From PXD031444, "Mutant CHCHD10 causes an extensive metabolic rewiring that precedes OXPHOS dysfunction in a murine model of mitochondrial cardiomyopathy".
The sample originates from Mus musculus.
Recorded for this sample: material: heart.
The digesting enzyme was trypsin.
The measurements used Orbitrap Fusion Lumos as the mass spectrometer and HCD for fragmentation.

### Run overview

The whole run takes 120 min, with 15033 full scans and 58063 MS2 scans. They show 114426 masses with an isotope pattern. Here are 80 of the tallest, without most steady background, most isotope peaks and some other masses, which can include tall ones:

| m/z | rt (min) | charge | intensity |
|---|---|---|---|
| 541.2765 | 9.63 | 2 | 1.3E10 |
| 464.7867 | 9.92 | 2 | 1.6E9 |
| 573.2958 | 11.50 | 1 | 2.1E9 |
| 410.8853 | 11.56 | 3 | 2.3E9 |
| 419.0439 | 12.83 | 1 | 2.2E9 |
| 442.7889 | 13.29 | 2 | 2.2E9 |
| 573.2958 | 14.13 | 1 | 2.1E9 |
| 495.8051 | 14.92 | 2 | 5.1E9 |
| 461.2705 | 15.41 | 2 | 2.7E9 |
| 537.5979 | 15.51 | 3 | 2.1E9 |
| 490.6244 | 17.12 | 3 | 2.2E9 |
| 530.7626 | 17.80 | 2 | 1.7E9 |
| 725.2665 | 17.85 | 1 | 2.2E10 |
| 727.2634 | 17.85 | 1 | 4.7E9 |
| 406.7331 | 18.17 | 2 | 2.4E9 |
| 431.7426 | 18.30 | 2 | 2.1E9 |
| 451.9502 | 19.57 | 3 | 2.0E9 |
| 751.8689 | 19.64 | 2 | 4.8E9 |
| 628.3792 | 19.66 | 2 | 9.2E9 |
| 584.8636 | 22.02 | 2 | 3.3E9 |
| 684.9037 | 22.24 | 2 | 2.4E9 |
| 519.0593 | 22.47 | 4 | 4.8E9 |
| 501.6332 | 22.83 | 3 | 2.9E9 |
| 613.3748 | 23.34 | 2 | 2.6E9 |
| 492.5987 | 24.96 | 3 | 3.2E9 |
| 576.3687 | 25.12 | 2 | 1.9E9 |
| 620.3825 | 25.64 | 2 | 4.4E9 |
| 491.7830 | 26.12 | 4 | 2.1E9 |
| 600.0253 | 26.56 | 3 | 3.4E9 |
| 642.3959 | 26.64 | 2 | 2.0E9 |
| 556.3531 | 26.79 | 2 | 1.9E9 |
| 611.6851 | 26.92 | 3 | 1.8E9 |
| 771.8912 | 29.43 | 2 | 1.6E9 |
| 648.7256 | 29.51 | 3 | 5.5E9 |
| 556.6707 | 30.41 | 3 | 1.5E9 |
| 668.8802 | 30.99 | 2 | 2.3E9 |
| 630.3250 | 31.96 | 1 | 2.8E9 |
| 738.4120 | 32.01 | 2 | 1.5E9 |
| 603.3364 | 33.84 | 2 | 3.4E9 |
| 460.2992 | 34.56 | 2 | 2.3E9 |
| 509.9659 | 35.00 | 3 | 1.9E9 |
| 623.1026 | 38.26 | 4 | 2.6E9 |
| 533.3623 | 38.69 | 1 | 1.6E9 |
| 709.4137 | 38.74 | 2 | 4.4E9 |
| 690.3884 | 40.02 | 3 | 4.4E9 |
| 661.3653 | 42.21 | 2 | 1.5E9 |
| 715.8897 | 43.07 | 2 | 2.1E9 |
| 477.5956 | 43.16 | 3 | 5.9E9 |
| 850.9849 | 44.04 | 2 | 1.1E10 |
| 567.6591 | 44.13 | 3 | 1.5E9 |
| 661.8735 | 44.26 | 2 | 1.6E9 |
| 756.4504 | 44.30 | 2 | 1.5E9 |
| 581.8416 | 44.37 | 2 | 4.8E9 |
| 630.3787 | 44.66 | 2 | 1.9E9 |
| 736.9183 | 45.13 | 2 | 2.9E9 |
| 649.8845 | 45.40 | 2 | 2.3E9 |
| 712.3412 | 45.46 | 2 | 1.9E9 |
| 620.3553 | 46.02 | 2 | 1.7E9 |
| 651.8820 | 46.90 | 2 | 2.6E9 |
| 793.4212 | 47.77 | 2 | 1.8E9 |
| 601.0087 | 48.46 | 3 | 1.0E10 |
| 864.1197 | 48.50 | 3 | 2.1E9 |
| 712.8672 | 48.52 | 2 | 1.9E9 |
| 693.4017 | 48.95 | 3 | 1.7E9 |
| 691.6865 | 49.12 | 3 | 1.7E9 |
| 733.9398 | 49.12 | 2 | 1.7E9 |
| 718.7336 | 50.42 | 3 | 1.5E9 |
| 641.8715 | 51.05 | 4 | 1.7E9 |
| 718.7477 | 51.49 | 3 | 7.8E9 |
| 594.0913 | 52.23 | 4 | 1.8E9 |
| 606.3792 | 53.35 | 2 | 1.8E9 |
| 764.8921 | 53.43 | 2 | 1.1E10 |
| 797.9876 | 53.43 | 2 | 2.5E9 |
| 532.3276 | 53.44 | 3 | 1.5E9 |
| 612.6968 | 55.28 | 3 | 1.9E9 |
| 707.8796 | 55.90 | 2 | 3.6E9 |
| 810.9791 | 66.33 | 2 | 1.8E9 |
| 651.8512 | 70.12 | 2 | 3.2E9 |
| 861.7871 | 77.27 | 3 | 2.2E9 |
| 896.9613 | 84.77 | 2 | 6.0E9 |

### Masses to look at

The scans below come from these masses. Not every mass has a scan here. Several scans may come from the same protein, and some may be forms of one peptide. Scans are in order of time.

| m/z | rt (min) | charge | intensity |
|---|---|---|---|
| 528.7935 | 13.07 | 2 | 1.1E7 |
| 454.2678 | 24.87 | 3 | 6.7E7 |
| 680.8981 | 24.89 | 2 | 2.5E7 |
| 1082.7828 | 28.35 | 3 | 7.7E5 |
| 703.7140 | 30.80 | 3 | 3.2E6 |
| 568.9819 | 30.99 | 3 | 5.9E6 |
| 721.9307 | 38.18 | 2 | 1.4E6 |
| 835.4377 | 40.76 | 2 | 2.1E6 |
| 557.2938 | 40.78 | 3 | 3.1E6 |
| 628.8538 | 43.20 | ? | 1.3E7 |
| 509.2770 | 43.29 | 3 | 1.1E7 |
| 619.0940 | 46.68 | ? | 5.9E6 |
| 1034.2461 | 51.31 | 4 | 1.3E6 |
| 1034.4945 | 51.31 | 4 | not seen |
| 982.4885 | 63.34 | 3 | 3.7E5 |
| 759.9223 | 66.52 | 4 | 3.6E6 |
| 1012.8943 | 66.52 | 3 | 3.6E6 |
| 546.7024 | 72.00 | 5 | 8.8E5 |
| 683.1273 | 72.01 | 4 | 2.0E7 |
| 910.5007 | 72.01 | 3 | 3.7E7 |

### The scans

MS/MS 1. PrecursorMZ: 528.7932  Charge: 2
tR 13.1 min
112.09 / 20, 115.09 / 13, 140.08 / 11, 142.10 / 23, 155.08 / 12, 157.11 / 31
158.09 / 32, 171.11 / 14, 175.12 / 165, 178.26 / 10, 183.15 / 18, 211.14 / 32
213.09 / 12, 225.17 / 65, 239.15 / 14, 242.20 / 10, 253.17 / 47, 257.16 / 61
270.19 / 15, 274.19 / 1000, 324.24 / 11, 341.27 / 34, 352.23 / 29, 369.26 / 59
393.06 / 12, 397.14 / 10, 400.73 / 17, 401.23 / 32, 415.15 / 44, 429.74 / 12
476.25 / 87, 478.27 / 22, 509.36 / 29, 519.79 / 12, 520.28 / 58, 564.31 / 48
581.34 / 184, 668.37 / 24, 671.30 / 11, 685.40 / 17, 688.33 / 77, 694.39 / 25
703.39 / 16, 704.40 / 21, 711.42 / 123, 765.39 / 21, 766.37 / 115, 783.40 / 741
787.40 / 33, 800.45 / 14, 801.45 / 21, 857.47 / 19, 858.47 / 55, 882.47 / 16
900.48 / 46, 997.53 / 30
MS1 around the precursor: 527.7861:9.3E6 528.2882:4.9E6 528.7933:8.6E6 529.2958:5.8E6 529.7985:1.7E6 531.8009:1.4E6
Ranked matches:
* RLVPDSDVR | 0.99
From: Hexokinase-1 (Hk1, P17710)
Annotated peaks:
y1	175.12
y2	274.19
y4	476.25
y6	688.33
y7	787.40
y8	900.48
b2	270.19
b3	369.26
b5	581.34
b6	668.37
b7	783.40
b8	882.47
y1-H2O	157.11
y1-NH3	158.09
y2-NH3	257.16
y6-NH3	671.30
b2-NH3	253.17
b3-NH3	352.23
b5-NH3	564.31
b7-H2O	765.39
b7-NH3	766.37
a2	242.20
a3	341.27
p-H2O^2+	519.79
p-NH3^2+	520.28
int PD	213.09
int PDSD	415.15
immonium R-NH3	112.09

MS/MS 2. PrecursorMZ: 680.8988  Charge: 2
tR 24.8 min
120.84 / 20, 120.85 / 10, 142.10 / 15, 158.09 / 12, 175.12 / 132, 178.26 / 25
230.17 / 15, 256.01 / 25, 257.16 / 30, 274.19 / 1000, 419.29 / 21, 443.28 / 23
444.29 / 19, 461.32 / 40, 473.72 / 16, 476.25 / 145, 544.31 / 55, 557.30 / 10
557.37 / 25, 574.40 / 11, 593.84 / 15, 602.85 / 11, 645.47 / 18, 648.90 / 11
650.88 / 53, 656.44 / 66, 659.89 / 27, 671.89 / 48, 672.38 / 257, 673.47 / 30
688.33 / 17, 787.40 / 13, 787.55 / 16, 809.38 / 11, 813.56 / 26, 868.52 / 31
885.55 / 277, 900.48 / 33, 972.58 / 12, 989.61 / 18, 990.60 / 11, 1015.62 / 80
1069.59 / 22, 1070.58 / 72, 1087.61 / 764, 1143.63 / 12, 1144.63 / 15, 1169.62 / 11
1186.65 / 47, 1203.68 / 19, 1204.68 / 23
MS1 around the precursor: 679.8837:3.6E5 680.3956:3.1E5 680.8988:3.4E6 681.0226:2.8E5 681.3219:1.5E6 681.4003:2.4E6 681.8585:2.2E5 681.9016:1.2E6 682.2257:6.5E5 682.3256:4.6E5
Relative to scan 1, this peptide measures about 304.21 Da heavier. Shared peaks include scan 1's y1, y2, y4, y6, y7 and y8. Moved by the same mass: that scan's b2 to 574.40, b3 to 673.47, b5 to 885.55, b6 to 972.58, b7 to 1087.61.
Ranked matches:
* [TMTpro]-RLVPDSDVR | 0.99
From: Hexokinase-1 (Hk1, P17710)
Annotated peaks:
y1	175.12
y2	274.19
y4	476.25
y6	688.33
y7	787.40
y8	900.48
b1	461.32
b2	574.40
b3	673.47
b5	885.55
b5^2+	443.28
b6	972.58
b7	1087.61
b7^2+	544.31
b8^2+	593.84
y1-NH3	158.09
y2-NH3	257.16
b2-NH3	557.37
b3-NH3	656.44
b5-NH3	868.52
b7-H2O	1069.59
b7-NH3	1070.58
a3	645.47
p-H2O^2+	671.89
p-NH3^2+	672.38

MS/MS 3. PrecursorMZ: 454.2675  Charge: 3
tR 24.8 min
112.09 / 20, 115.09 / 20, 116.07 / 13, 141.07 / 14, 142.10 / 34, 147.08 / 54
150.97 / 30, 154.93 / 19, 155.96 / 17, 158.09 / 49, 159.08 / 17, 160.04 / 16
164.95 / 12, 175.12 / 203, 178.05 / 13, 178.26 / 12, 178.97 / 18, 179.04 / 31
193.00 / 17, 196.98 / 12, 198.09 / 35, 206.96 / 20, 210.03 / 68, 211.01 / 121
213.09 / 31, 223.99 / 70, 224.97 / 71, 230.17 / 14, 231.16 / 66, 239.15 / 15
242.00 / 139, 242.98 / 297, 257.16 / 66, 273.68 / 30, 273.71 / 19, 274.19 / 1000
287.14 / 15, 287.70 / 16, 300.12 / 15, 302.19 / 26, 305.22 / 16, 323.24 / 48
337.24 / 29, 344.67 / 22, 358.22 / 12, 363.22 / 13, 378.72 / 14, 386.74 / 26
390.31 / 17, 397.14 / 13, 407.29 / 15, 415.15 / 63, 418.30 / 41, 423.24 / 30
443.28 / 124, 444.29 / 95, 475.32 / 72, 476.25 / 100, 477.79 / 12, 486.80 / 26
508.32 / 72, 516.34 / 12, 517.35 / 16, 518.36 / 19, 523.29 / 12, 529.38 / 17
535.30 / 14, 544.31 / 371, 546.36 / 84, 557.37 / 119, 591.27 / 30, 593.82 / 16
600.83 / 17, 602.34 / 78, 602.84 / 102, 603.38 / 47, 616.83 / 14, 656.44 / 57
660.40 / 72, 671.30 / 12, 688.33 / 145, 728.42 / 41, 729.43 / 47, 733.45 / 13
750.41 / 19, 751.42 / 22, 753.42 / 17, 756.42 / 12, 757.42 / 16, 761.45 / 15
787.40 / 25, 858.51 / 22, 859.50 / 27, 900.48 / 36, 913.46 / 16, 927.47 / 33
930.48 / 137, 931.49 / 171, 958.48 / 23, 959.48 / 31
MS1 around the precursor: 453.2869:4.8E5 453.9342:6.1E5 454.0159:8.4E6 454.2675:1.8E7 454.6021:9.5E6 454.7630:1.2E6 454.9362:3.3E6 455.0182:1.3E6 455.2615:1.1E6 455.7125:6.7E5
The same neutral mass as scan 2, in a different charge state and at about the same time. Shared peaks include that scan's b5^2+, b7^2+, y1, y2, y4, y6, y7 and y8.
Ranked matches:
* [TMTpro]-RLVPDSDVR | 0.99
From: Hexokinase-1 (Hk1, P17710)
Annotated peaks:
y1	175.12
y2	274.19
y4	476.25
y5	591.27
y6	688.33
y6^2+	344.67
y7	787.40
y8	900.48
b1^2+	231.16
b2^2+	287.70
b3^2+	337.24
b5^2+	443.28
b6^2+	486.80
b7^2+	544.31
y1-NH3	158.09
y2-NH3	257.16
y5-H2O^2+	287.14
y6-NH3	671.30
b2-NH3	557.37
b3-NH3	656.44
b6-H2O^2+	477.79
b7-H2O^2+	535.30
int PD	213.09
int PDS	300.12
int PDSD	415.15
immonium R-NH3	112.09
intact tag	305.22

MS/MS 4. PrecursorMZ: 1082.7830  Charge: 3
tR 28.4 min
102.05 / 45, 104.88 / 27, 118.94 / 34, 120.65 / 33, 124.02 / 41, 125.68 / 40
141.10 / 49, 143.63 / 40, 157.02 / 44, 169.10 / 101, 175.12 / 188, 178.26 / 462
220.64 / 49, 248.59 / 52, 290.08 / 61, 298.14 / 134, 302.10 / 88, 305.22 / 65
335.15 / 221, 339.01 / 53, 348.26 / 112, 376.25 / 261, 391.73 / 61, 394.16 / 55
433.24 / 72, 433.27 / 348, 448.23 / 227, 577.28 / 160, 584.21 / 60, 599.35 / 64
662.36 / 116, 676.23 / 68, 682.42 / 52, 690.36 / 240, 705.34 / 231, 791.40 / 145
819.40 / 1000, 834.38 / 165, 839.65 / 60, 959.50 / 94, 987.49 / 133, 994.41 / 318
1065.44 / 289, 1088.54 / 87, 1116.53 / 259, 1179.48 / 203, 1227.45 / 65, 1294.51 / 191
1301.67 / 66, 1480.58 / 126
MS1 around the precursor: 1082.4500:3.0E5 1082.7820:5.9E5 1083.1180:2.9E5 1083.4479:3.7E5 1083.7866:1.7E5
Ranked matches:
* [TMTpro]-AGPC[Carbamidomethyl]EPAEC[Carbamidomethyl]GSGGSGSGEDNAC[Carbamidomethyl]EQELC[Carbamidomethyl]R via the M+1 peak | 0.99
From: Agrin (Agrn, A2ASQ1)
Annotated peaks:
y1	175.12
y2	335.15
y3	448.23
y4	577.28
y5	705.34
y6	834.38
y7	994.41
y8	1065.44
y9	1179.48
y10	1294.51
y12	1480.58
b1	376.25
b2	433.27
b4	690.36
b5	819.40
b7	987.49
b8	1116.53
a1	348.26
a4	662.36
a5	791.40
a7	959.50
a8	1088.54
int PA-CO	141.10
int PA	169.10
int C[Carbamidomethyl]E	290.08
int EPA	298.14
int GED	302.10
immonium E	102.05
intact tag	305.22

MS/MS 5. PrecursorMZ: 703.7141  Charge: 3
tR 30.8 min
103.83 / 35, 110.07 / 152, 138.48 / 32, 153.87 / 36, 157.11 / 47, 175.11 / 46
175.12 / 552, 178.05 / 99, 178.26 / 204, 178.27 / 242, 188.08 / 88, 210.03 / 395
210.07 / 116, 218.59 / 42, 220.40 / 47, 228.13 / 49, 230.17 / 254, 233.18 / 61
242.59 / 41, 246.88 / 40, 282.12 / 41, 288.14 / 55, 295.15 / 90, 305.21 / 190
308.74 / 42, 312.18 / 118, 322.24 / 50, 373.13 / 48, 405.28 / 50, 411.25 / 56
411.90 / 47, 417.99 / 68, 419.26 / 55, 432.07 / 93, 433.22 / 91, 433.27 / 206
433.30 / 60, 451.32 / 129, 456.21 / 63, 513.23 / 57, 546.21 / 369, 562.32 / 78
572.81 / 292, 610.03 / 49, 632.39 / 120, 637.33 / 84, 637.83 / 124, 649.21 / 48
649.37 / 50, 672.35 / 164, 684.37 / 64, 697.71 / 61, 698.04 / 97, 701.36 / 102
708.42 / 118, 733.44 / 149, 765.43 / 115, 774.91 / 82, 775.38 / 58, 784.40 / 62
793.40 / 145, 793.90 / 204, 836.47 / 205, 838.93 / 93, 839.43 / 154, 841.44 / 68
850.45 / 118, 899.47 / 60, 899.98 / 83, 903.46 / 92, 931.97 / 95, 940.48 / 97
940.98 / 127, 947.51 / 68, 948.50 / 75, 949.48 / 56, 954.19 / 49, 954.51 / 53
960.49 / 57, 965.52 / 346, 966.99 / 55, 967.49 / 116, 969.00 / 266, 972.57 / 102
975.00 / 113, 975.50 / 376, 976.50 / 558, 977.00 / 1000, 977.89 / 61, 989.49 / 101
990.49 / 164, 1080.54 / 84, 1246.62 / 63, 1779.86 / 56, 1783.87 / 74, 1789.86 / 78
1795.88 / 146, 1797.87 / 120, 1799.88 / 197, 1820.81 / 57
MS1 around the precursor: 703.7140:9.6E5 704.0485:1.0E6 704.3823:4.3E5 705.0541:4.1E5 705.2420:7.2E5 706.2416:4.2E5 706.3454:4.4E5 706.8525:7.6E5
Ranked matches: no reliable match

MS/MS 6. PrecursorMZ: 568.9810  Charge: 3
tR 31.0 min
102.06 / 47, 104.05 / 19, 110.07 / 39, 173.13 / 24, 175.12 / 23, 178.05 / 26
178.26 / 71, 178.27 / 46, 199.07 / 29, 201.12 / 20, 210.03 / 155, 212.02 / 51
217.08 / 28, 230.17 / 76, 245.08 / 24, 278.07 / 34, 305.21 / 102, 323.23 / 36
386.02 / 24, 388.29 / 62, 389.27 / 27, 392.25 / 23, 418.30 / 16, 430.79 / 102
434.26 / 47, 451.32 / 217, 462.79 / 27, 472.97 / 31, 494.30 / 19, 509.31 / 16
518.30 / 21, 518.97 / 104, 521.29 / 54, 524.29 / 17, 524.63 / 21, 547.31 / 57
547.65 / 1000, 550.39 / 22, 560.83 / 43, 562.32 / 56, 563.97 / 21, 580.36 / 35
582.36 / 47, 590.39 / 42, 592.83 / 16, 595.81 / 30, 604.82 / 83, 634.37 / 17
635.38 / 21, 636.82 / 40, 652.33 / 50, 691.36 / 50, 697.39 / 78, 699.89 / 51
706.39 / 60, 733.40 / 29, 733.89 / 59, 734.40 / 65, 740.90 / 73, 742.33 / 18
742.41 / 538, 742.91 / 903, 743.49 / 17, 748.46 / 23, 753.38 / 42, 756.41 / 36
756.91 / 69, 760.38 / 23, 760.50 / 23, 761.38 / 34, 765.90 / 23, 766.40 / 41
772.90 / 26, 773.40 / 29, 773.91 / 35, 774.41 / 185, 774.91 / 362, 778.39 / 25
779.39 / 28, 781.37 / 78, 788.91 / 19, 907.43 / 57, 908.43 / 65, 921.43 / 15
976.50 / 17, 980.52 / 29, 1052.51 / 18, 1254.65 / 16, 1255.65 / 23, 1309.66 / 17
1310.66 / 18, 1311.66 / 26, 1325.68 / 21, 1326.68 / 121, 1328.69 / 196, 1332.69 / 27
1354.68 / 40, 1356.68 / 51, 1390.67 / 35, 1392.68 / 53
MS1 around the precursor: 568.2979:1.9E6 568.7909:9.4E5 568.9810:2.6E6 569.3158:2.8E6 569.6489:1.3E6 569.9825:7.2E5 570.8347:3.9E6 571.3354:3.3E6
Ranked matches:
* [TMTpro]-SEMEM[Oxidation]GLRK[TMTpro] | 0.90
From: Hexokinase-1 (Hk1, P17710)
Annotated peaks:
y1	451.32
y4^2+	389.27
y5^2+	462.79
y7^2+	592.83
b1	392.25
b2	521.29
b3	652.33
b4	781.37
y2-NH3	590.39
y4-NH3	760.50
y5-CH4SO^2+	430.79
y6-H2O^2+	518.30
y7-CH4SO^2+	560.83
b6-CH4SO	921.43
a4	753.38
p-CH4SO^3+	547.65
immonium E	102.06
immonium M	104.05
intact tag	305.21
Apparently also in the isolation window: [TMTpro]-EQESEVDMK[TMTpro] (3+, m/z 568.30): b2 562.32, y2 582.36, b3 691.36, y3 697.39, b4 778.39, b5 907.43

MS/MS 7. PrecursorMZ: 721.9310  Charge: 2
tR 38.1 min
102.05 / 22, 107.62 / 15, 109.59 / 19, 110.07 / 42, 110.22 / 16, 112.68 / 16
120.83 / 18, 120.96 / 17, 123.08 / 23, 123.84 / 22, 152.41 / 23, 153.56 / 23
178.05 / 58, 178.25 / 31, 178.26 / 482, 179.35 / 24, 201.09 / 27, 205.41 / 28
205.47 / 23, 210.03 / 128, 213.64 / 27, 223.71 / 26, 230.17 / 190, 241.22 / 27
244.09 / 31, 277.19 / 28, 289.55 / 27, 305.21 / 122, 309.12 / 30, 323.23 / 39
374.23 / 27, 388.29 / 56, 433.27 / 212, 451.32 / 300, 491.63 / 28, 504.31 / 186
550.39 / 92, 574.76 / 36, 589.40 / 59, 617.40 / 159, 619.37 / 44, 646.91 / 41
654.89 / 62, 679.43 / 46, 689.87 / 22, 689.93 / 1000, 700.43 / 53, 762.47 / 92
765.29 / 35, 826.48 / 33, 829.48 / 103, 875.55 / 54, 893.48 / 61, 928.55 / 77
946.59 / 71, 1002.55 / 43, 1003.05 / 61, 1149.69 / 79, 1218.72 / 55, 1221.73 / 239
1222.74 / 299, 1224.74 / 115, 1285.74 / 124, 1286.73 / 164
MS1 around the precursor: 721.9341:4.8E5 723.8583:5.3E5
Ranked matches:
* [TMTpro]-QALM[Oxidation]EVK[TMTpro] | 0.99
From: Hexokinase-1 (Hk1, P17710)
Annotated peaks:
y1	451.32
y2	550.39
y3	679.43
y4	826.48
b1	433.27
b2	504.31
b3	617.40
b5	893.48
y4-CH4SO	762.47
y5-CH4SO	875.55
y6-CH4SO	946.59
b4-CH4SO	700.43
b5-CH4SO	829.48
b6-CH4SO	928.55
a3	589.40
p-CH4SO^2+	689.93
immonium E	102.05
intact tag	305.21

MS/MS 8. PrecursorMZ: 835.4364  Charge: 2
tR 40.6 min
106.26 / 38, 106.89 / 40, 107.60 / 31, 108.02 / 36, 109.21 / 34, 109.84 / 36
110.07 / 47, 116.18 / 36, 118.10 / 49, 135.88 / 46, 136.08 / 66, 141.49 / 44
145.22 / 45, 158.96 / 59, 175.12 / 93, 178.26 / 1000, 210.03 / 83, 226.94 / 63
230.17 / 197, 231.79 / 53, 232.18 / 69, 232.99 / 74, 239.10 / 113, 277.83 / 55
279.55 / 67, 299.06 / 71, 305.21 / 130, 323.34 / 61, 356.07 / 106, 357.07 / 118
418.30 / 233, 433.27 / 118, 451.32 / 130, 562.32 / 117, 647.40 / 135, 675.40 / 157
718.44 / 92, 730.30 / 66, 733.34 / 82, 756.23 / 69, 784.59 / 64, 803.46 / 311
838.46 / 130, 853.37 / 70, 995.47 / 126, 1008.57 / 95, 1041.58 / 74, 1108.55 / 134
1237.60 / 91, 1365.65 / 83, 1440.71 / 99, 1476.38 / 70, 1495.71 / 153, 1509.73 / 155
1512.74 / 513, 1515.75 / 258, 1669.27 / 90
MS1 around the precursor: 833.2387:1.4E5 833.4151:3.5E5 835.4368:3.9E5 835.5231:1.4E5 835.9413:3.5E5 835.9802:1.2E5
Ranked matches:
* [TMTpro]-QELYVAAQGAC[Carbamidomethyl]R | 0.99
From: Agrin (Agrn, A2ASQ1)
Annotated peaks:
y1	175.12
y7	733.34
y9	995.47
y10	1108.55
y11	1237.60
b1	433.27
b2	562.32
b3	675.40
b4	838.46
b6	1008.57
a3	647.40
immonium Y	136.08
intact tag	305.21

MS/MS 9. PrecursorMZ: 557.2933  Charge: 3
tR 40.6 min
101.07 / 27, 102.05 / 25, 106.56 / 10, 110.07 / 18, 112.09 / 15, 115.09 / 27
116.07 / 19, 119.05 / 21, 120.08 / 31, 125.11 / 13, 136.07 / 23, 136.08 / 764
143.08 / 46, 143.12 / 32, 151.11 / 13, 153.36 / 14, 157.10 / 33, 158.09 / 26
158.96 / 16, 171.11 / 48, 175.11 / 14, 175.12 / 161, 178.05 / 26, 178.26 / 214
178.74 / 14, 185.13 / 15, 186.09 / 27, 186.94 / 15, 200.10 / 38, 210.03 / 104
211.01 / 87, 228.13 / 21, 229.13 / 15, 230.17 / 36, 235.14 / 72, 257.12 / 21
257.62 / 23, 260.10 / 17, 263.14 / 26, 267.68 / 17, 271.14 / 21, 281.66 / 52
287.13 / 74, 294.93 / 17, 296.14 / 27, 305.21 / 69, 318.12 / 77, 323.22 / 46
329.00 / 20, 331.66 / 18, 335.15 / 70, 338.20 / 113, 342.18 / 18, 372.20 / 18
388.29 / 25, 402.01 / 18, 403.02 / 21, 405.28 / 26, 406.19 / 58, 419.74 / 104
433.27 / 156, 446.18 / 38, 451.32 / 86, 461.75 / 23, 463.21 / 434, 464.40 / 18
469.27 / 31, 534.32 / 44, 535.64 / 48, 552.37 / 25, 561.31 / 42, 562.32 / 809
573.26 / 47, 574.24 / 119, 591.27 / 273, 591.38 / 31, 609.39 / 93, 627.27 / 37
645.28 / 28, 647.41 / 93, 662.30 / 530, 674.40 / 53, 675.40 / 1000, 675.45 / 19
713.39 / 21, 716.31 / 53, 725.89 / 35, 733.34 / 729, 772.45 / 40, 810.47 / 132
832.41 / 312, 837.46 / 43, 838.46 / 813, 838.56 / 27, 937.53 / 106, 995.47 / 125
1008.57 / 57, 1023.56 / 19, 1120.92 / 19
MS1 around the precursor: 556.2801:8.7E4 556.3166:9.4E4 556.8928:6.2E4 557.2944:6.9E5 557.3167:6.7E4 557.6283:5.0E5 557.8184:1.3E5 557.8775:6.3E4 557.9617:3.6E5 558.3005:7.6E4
The same neutral mass as scan 8, in a different charge state and at about the same time. Recurring here: that scan's b1, b2, b3, b4, b6, y1, y7 and y9.
Ranked matches:
* [TMTpro]-QELYVAAQGAC[Carbamidomethyl]R | 0.99
From: Agrin (Agrn, A2ASQ1)
Annotated peaks:
y1	175.12
y2	335.15
y3	406.19
y4	463.21
y5	591.27
y5^2+	296.14
y6	662.30
y6^2+	331.66
y7	733.34
y8	832.41
y9	995.47
b1	433.27
b2	562.32
b3	675.40
b4	838.46
b5	937.53
b6	1008.57
y1-NH3	158.09
y2-NH3	318.12
y4-NH3	446.18
y5-NH3	574.24
y6-NH3	645.28
y7-NH3	716.31
a1	405.28
a2	534.32
a3	647.41
a4	810.47
int AA-CO	115.09
int AA	143.08
int VA-CO	143.12
int VA	171.11
int QG	186.09
int AQ	200.10
int YV-CO	235.14
int AQG	257.12
int YV	263.14
int AAQ	271.14
immonium Q	101.07
immonium E	102.05
immonium R-NH3	112.09
immonium Y	136.08
intact tag	305.21

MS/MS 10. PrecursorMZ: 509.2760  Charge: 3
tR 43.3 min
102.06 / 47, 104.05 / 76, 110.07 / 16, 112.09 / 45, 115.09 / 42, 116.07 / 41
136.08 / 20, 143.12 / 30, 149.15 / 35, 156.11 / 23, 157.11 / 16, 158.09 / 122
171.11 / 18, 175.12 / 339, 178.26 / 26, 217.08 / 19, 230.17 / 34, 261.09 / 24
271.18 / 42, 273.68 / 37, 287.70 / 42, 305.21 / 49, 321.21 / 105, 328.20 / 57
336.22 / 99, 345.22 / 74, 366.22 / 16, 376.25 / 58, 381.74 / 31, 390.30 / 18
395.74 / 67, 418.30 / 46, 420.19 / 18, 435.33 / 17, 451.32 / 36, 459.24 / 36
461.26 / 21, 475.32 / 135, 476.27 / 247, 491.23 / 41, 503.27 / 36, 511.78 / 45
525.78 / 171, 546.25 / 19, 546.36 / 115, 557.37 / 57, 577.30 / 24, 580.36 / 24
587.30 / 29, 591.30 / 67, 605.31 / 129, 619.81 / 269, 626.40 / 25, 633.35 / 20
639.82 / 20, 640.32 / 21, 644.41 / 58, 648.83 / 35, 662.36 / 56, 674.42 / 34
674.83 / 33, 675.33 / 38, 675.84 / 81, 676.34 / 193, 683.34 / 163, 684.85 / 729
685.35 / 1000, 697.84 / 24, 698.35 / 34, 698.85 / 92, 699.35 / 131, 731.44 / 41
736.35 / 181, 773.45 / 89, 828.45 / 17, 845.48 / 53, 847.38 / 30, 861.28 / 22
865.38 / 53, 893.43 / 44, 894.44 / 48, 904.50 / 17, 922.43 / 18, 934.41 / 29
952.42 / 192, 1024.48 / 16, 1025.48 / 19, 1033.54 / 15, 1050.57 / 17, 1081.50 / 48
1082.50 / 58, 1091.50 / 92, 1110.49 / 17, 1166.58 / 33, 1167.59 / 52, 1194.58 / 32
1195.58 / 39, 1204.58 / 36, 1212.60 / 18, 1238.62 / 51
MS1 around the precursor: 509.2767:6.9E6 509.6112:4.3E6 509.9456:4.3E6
Ranked matches:
* [TMTpro]-LRSEMEMGLR | 0.99
From: Hexokinase-1 (Hk1, P17710)
Annotated peaks:
y1	175.12
y3	345.22
y4	476.27
y5	605.31
y6	736.35
y8	952.42
b1	418.30
b2^2+	287.70
b4^2+	395.74
b5^2+	461.26
b6	1050.57
b6^2+	525.78
b7^2+	591.30
b8	1238.62
b8^2+	619.81
y1-H2O	157.11
y1-NH3	158.09
y2-NH3	271.18
y3-NH3	328.20
y4-NH3	459.24
y5-H2O	587.30
y7-H2O	847.38
y8-H2O	934.41
y9-NH3	1091.50
y9-NH3^2+	546.25
b2-NH3	557.37
b3-NH3	644.41
b4-NH3	773.45
b5-NH3	904.50
b6-NH3	1033.54
a1	390.30
p-H2O^3+	503.27
immonium E	102.06
immonium M	104.05
immonium R-NH3	112.09
intact tag	305.21

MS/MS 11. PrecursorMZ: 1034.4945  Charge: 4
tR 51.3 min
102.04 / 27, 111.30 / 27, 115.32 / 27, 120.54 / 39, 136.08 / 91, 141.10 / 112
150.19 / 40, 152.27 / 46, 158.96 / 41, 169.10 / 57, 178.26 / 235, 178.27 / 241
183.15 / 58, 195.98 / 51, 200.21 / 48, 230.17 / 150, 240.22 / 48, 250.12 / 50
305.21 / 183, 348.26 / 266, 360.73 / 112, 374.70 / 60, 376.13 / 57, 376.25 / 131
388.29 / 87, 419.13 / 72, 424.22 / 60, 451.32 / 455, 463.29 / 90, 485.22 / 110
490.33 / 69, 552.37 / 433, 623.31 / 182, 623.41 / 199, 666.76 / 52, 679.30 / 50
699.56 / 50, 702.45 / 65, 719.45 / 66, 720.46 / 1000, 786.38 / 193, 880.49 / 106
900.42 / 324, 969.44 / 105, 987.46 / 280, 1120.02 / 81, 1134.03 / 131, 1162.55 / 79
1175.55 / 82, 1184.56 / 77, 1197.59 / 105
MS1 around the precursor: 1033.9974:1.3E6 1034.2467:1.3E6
Ranked matches:
* [TMTpro]-ASC[Carbamidomethyl]YNSPLGC[Carbamidomethyl]C[Carbamidomethyl]SDGK[TMTpro]TPSLDSEGSNC[Carbamidomethyl]PATK[TMTpro] via the M+2 peak | 0.80
* [TMTpro]-ASC[Carbamidomethyl]YNSPLGC[Carbamidomethyl]C[Carbamidomethyl]SDGK[TMTpro]TPSLDSEGSN[Deamidated]C[Carbamidomethyl]PATK[TMTpro] via the M+1 peak | 0.10
From: Agrin (Agrn, A2ASQ1)
Annotated peaks (best match):
y1	451.32
y2	552.37
y3	623.41
y4	720.46
y4^2+	360.73
y5	880.49
b1	376.25
b2	463.29
b3	623.31
b4	786.38
b5	900.42
b6	987.46
b8	1197.59
y4-H2O	702.45
b6-H2O	969.44
b16-NH3^2+	1175.55
a1	348.26
int PA-CO	141.10
int PA	169.10
int GSNC[Carbamidomethyl]	419.13
int GK[TMTpro]	490.33
immonium Y	136.08
intact tag	305.21

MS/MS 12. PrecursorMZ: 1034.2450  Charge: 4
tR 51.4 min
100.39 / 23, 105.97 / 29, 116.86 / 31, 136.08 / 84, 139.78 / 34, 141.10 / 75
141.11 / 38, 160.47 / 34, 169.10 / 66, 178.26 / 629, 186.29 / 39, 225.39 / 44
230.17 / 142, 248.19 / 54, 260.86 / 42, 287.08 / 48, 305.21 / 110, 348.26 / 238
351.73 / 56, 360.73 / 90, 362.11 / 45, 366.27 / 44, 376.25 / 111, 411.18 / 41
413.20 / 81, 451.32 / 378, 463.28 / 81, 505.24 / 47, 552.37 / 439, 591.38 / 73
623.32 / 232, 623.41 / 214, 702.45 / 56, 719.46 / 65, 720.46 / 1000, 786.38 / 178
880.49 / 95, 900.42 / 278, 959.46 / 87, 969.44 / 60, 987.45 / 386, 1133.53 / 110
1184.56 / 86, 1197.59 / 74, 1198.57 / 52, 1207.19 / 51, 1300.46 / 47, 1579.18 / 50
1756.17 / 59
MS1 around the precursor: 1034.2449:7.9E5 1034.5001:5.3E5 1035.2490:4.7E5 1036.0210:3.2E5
Ranked matches:
* [TMTpro]-ASC[Carbamidomethyl]YNSPLGC[Carbamidomethyl]C[Carbamidomethyl]SDGK[TMTpro]TPSLDSEGSNC[Carbamidomethyl]PATK[TMTpro] via the M+1 peak | 0.85
From: Agrin (Agrn, A2ASQ1)
Annotated peaks:
y1	451.32
y2	552.37
y3	623.41
y4	720.46
y4^2+	360.73
y5	880.49
b1	376.25
b2	463.28
b3	623.32
b4	786.38
b5	900.42
b6	987.45
b8	1197.59
b15^2+	1133.53
y4-H2O	702.45
y4-H2O^2+	351.73
b6-H2O	969.44
a1	348.26
a6	959.46
int PA-CO	141.10
int PA	169.10
int SNC[Carbamidomethyl]	362.11
int PSLD	413.20
int GK[TMTpro]T	591.38
immonium Y	136.08
intact tag	305.21

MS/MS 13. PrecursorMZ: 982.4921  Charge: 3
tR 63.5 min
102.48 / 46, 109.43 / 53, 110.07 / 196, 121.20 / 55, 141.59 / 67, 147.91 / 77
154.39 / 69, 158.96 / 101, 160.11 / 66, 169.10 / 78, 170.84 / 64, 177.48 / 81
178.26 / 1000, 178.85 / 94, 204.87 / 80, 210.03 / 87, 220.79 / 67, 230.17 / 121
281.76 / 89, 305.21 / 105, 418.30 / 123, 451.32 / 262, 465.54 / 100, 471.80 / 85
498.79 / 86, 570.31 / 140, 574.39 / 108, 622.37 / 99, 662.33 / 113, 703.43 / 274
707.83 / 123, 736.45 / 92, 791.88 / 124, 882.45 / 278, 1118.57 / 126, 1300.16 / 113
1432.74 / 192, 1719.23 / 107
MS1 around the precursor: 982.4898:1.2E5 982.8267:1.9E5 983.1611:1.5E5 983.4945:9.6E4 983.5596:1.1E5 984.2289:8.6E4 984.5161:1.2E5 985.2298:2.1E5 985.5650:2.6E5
Ranked matches:
* [TMTpro]-LGVEPSHDDC[Carbamidomethyl]VSVQHVC[Carbamidomethyl]TIVSFR | 0.90
From: Hexokinase-1 (Hk1, P17710)
Annotated peaks:
y7	882.45
y9	1118.57
y12	1432.74
b1	418.30
b3	574.39
b4	703.43
b8^2+	570.31
b10^2+	707.83
b12-H2O^2+	791.88
immonium H	110.07
intact tag	305.21

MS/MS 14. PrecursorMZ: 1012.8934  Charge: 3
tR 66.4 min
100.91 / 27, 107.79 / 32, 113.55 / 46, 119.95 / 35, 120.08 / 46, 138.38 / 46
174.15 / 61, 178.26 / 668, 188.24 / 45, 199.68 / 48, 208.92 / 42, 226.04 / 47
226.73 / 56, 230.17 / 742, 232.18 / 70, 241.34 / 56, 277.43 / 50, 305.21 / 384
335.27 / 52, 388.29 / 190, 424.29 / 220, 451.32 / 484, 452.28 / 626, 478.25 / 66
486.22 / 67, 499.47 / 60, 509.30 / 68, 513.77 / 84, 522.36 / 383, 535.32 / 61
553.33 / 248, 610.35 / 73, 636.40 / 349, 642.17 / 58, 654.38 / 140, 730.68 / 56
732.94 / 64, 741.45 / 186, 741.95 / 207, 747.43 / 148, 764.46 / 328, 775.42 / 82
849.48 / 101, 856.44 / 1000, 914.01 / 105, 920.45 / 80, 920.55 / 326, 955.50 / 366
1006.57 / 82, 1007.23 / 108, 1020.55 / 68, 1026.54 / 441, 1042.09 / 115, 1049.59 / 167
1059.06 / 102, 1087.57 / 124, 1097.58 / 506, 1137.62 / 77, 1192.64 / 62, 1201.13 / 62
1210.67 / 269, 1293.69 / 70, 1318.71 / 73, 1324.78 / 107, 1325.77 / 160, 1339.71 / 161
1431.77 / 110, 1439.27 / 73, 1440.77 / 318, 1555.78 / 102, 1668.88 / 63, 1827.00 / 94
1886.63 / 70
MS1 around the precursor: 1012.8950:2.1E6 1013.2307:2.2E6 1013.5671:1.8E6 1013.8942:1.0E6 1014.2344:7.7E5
Ranked matches:
* [TMTpro]-FTTSDVAAIETDK[TMTpro]EGVQNAK[TMTpro] | 0.99
From: Hexokinase-1 (Hk1, P17710)
Annotated peaks:
y1	451.32
y2	522.36
y3	636.40
y4	764.46
y6	920.55
y7	1049.59
y8^2+	741.45
y10^2+	849.48
y11	1827.00
y11^2+	914.01
b1	452.28
b2	553.33
b3	654.38
b5	856.44
b6	955.50
b7	1026.54
b8	1097.58
b9	1210.67
b10	1339.71
b11	1440.77
b12	1555.78
b14^2+	1059.06
b15^2+	1087.57
b17^2+	1201.13
b19^2+	1293.69
y4-NH3	747.43
y8-NH3^2+	732.94
b2-H2O	535.32
b9-H2O	1192.64
a1	424.29
p-NH3^3+	1007.23
immonium F	120.08
intact tag	305.21
y8^2+ isotope	741.95

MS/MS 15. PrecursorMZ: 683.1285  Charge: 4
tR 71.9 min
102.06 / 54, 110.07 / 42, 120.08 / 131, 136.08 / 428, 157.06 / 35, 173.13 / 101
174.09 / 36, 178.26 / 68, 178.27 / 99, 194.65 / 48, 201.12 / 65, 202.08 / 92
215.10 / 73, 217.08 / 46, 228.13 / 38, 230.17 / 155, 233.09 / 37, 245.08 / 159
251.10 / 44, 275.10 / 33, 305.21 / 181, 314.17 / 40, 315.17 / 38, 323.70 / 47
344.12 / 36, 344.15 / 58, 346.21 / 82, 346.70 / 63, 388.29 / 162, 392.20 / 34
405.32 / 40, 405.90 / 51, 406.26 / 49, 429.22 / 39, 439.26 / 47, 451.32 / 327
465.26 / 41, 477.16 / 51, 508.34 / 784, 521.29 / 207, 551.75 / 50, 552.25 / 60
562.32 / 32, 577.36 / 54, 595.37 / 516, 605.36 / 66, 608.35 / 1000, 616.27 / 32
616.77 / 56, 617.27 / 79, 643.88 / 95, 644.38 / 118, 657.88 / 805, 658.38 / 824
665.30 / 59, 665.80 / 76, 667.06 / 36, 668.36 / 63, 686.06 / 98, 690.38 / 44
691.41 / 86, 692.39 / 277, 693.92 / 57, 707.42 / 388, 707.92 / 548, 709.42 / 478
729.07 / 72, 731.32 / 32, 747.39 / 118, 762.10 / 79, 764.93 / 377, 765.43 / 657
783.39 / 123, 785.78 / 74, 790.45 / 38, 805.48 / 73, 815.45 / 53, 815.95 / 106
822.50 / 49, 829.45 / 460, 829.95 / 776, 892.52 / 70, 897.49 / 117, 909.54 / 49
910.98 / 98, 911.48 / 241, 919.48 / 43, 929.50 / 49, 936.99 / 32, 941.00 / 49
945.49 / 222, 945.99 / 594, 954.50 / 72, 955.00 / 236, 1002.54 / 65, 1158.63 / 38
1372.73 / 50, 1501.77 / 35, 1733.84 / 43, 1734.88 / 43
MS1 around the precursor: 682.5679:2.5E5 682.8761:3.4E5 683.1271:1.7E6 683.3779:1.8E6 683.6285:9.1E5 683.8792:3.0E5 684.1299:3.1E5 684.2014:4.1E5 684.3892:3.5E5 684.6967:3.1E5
Ranked matches:
* [TMTpro]-TDFDK[TMTpro]VVDEYSLNSGK[TMTpro] | 0.99
From: Hexokinase-1 (Hk1, P17710)
Annotated peaks:
y1	451.32
y2	508.34
y3	595.37
y4	709.42
y5	822.50
y6	909.54
b1	406.26
b2	521.29
b3	668.36
b4	783.39
b5^2+	608.35
b6^2+	657.88
b7^2+	707.42
b8^2+	764.93
b9^2+	829.45
b10^2+	910.98
b11^2+	954.50
y3-H2O	577.36
y4-H2O	691.41
y4-NH3	692.39
y4-H2O^2+	346.21
y4-NH3^2+	346.70
y5-NH3	805.48
y6-NH3	892.52
b11-H2O^2+	945.49
b11-NH3^2+	945.99
int SL-CO	173.13
int NS-CO	174.09
int SL	201.12
int NS	202.08
int VD	215.10
int DE-CO	217.08
int LN	228.13
int YS-H2O	233.09
int DE	245.08
int YS	251.10
int VVD	314.17
int SLN	315.17
int VDE	344.15
immonium E	102.06
immonium F	120.08
immonium Y	136.08
intact tag	305.21
b6^2+ isotope	658.38
b7^2+ isotope	707.92
b8^2+ isotope	765.43
b9^2+ isotope	829.95

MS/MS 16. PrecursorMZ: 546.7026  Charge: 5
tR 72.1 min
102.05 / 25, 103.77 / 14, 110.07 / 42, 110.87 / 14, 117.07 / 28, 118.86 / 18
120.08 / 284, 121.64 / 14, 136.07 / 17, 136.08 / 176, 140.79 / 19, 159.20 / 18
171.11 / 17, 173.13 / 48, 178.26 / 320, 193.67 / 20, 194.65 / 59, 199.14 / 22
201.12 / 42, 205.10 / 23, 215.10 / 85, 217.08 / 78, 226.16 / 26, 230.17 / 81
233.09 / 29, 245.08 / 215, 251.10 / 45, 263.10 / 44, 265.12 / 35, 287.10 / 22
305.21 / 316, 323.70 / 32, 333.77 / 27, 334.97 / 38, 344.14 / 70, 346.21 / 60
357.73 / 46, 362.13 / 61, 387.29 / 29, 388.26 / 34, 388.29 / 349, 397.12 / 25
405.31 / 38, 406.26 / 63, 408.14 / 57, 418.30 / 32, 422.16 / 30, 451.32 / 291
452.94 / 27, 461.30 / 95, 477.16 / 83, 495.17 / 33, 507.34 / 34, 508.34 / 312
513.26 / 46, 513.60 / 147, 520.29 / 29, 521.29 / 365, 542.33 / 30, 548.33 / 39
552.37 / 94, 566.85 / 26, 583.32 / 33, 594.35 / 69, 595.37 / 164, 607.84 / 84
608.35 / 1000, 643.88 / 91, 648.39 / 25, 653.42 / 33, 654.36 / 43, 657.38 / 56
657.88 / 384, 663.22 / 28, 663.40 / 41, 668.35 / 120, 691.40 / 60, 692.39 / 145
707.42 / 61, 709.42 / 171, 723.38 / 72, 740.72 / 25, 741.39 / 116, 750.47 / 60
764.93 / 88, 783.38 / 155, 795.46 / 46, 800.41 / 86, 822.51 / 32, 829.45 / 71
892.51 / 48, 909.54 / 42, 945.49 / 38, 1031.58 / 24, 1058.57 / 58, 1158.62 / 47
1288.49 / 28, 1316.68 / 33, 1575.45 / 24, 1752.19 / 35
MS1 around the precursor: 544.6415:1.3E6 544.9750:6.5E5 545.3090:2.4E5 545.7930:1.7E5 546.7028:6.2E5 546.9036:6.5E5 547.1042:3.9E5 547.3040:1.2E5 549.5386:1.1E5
Same neutral mass as scan 15, in a different charge state and at about the same time. The peaks in common include scan 15's b8^2+, b9^2+, y1, y2, y3, y4, y5 and y6.
Ranked matches:
* [TMTpro]-TDFDK[TMTpro]VVDEYSLNSGK[TMTpro] | 0.99
From: Hexokinase-1 (Hk1, P17710)
Annotated peaks:
y1	451.32
y1^2+	226.16
y2	508.34
y3	595.37
y4	709.42
y5	822.51
y6	909.54
y9	1316.68
y13^2+	1031.58
b1	406.26
b2	521.29
b3	668.35
b4	783.38
b5^2+	608.35
b6^2+	657.88
b7^2+	707.42
b8^2+	764.93
b9^2+	829.45
y4-H2O	691.40
y4-NH3	692.39
y4-H2O^2+	346.21
y6-NH3	892.51
b11-H2O^2+	945.49
int SL-CO	173.13
int VV	199.14
int SL	201.12
int VD	215.10
int DE-CO	217.08
int YS-H2O	233.09
int DE	245.08
int YS	251.10
int DF	263.10
int VDE	344.14
int DEY	408.14
int DEYS	495.17
int DK[TMTpro]	548.33
immonium E	102.05
immonium F	120.08
immonium Y	136.08
intact tag	305.21
Apparently also in the isolation window: [TMTpro]-MFASFPTTK[TMTpro] (3+, m/z 546.65): y2 552.37, b2 583.32, y3 653.42, b3 654.36, b4 741.39, y4 750.47

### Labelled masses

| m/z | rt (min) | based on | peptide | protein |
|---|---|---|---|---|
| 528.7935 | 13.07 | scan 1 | RLVPDSDVR | Hk1 |
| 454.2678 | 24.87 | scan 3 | [TMTpro]-RLVPDSDVR | Hk1 |
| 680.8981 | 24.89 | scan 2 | [TMTpro]-RLVPDSDVR | Hk1 |
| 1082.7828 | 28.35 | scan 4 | [TMTpro]-AGPC[Carbamidomethyl]EPAEC[Carbamidomethyl]GSGGSGSGEDNAC[Carbamidomethyl]EQELC[Carbamidomethyl]R via the M+1 peak | Agrn |
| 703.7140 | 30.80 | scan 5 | no label | - |
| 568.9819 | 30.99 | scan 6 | [TMTpro]-SEMEM[Oxidation]GLRK[TMTpro] | Hk1 |
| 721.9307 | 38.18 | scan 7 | [TMTpro]-QALM[Oxidation]EVK[TMTpro] | Hk1 |
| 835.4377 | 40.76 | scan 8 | [TMTpro]-QELYVAAQGAC[Carbamidomethyl]R | Agrn |
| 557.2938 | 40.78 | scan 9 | [TMTpro]-QELYVAAQGAC[Carbamidomethyl]R | Agrn |
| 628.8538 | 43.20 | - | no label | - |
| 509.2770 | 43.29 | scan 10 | [TMTpro]-LRSEMEMGLR | Hk1 |
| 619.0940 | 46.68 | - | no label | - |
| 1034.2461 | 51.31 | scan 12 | [TMTpro]-ASC[Carbamidomethyl]YNSPLGC[Carbamidomethyl]C[Carbamidomethyl]SDGK[TMTpro]TPSLDSEGSNC[Carbamidomethyl]PATK[TMTpro] via the M+1 peak | Agrn |
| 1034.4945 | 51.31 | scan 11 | [TMTpro]-ASC[Carbamidomethyl]YNSPLGC[Carbamidomethyl]C[Carbamidomethyl]SDGK[TMTpro]TPSLDSEGSNC[Carbamidomethyl]PATK[TMTpro] via the M+2 peak (uncertain) | Agrn |
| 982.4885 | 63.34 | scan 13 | [TMTpro]-LGVEPSHDDC[Carbamidomethyl]VSVQHVC[Carbamidomethyl]TIVSFR | Hk1 |
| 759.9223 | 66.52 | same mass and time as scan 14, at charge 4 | [TMTpro]-FTTSDVAAIETDK[TMTpro]EGVQNAK[TMTpro] | Hk1 |
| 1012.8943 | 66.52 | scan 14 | [TMTpro]-FTTSDVAAIETDK[TMTpro]EGVQNAK[TMTpro] | Hk1 |
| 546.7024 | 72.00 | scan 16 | [TMTpro]-TDFDK[TMTpro]VVDEYSLNSGK[TMTpro] | Hk1 |
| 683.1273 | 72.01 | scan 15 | [TMTpro]-TDFDK[TMTpro]VVDEYSLNSGK[TMTpro] | Hk1 |
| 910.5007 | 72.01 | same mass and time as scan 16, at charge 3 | [TMTpro]-TDFDK[TMTpro]VVDEYSLNSGK[TMTpro] | Hk1 |

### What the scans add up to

- Scans 1, 2, 3, 6, 7, 10, 13, 14, 15 and 16: 7 peptides of Hexokinase-1 (Hk1, P17710). These scans cover residues 390-409, 415-437, 489-497, 538-544, 547-557 and 779-794 of its 974 residues.
- Scans 4, 8, 9, 11 and 12: 3 peptides of Agrin (Agrn, A2ASQ1). These scans cover residues 556-583, 635-646 and 987-1016 of its 1950 residues.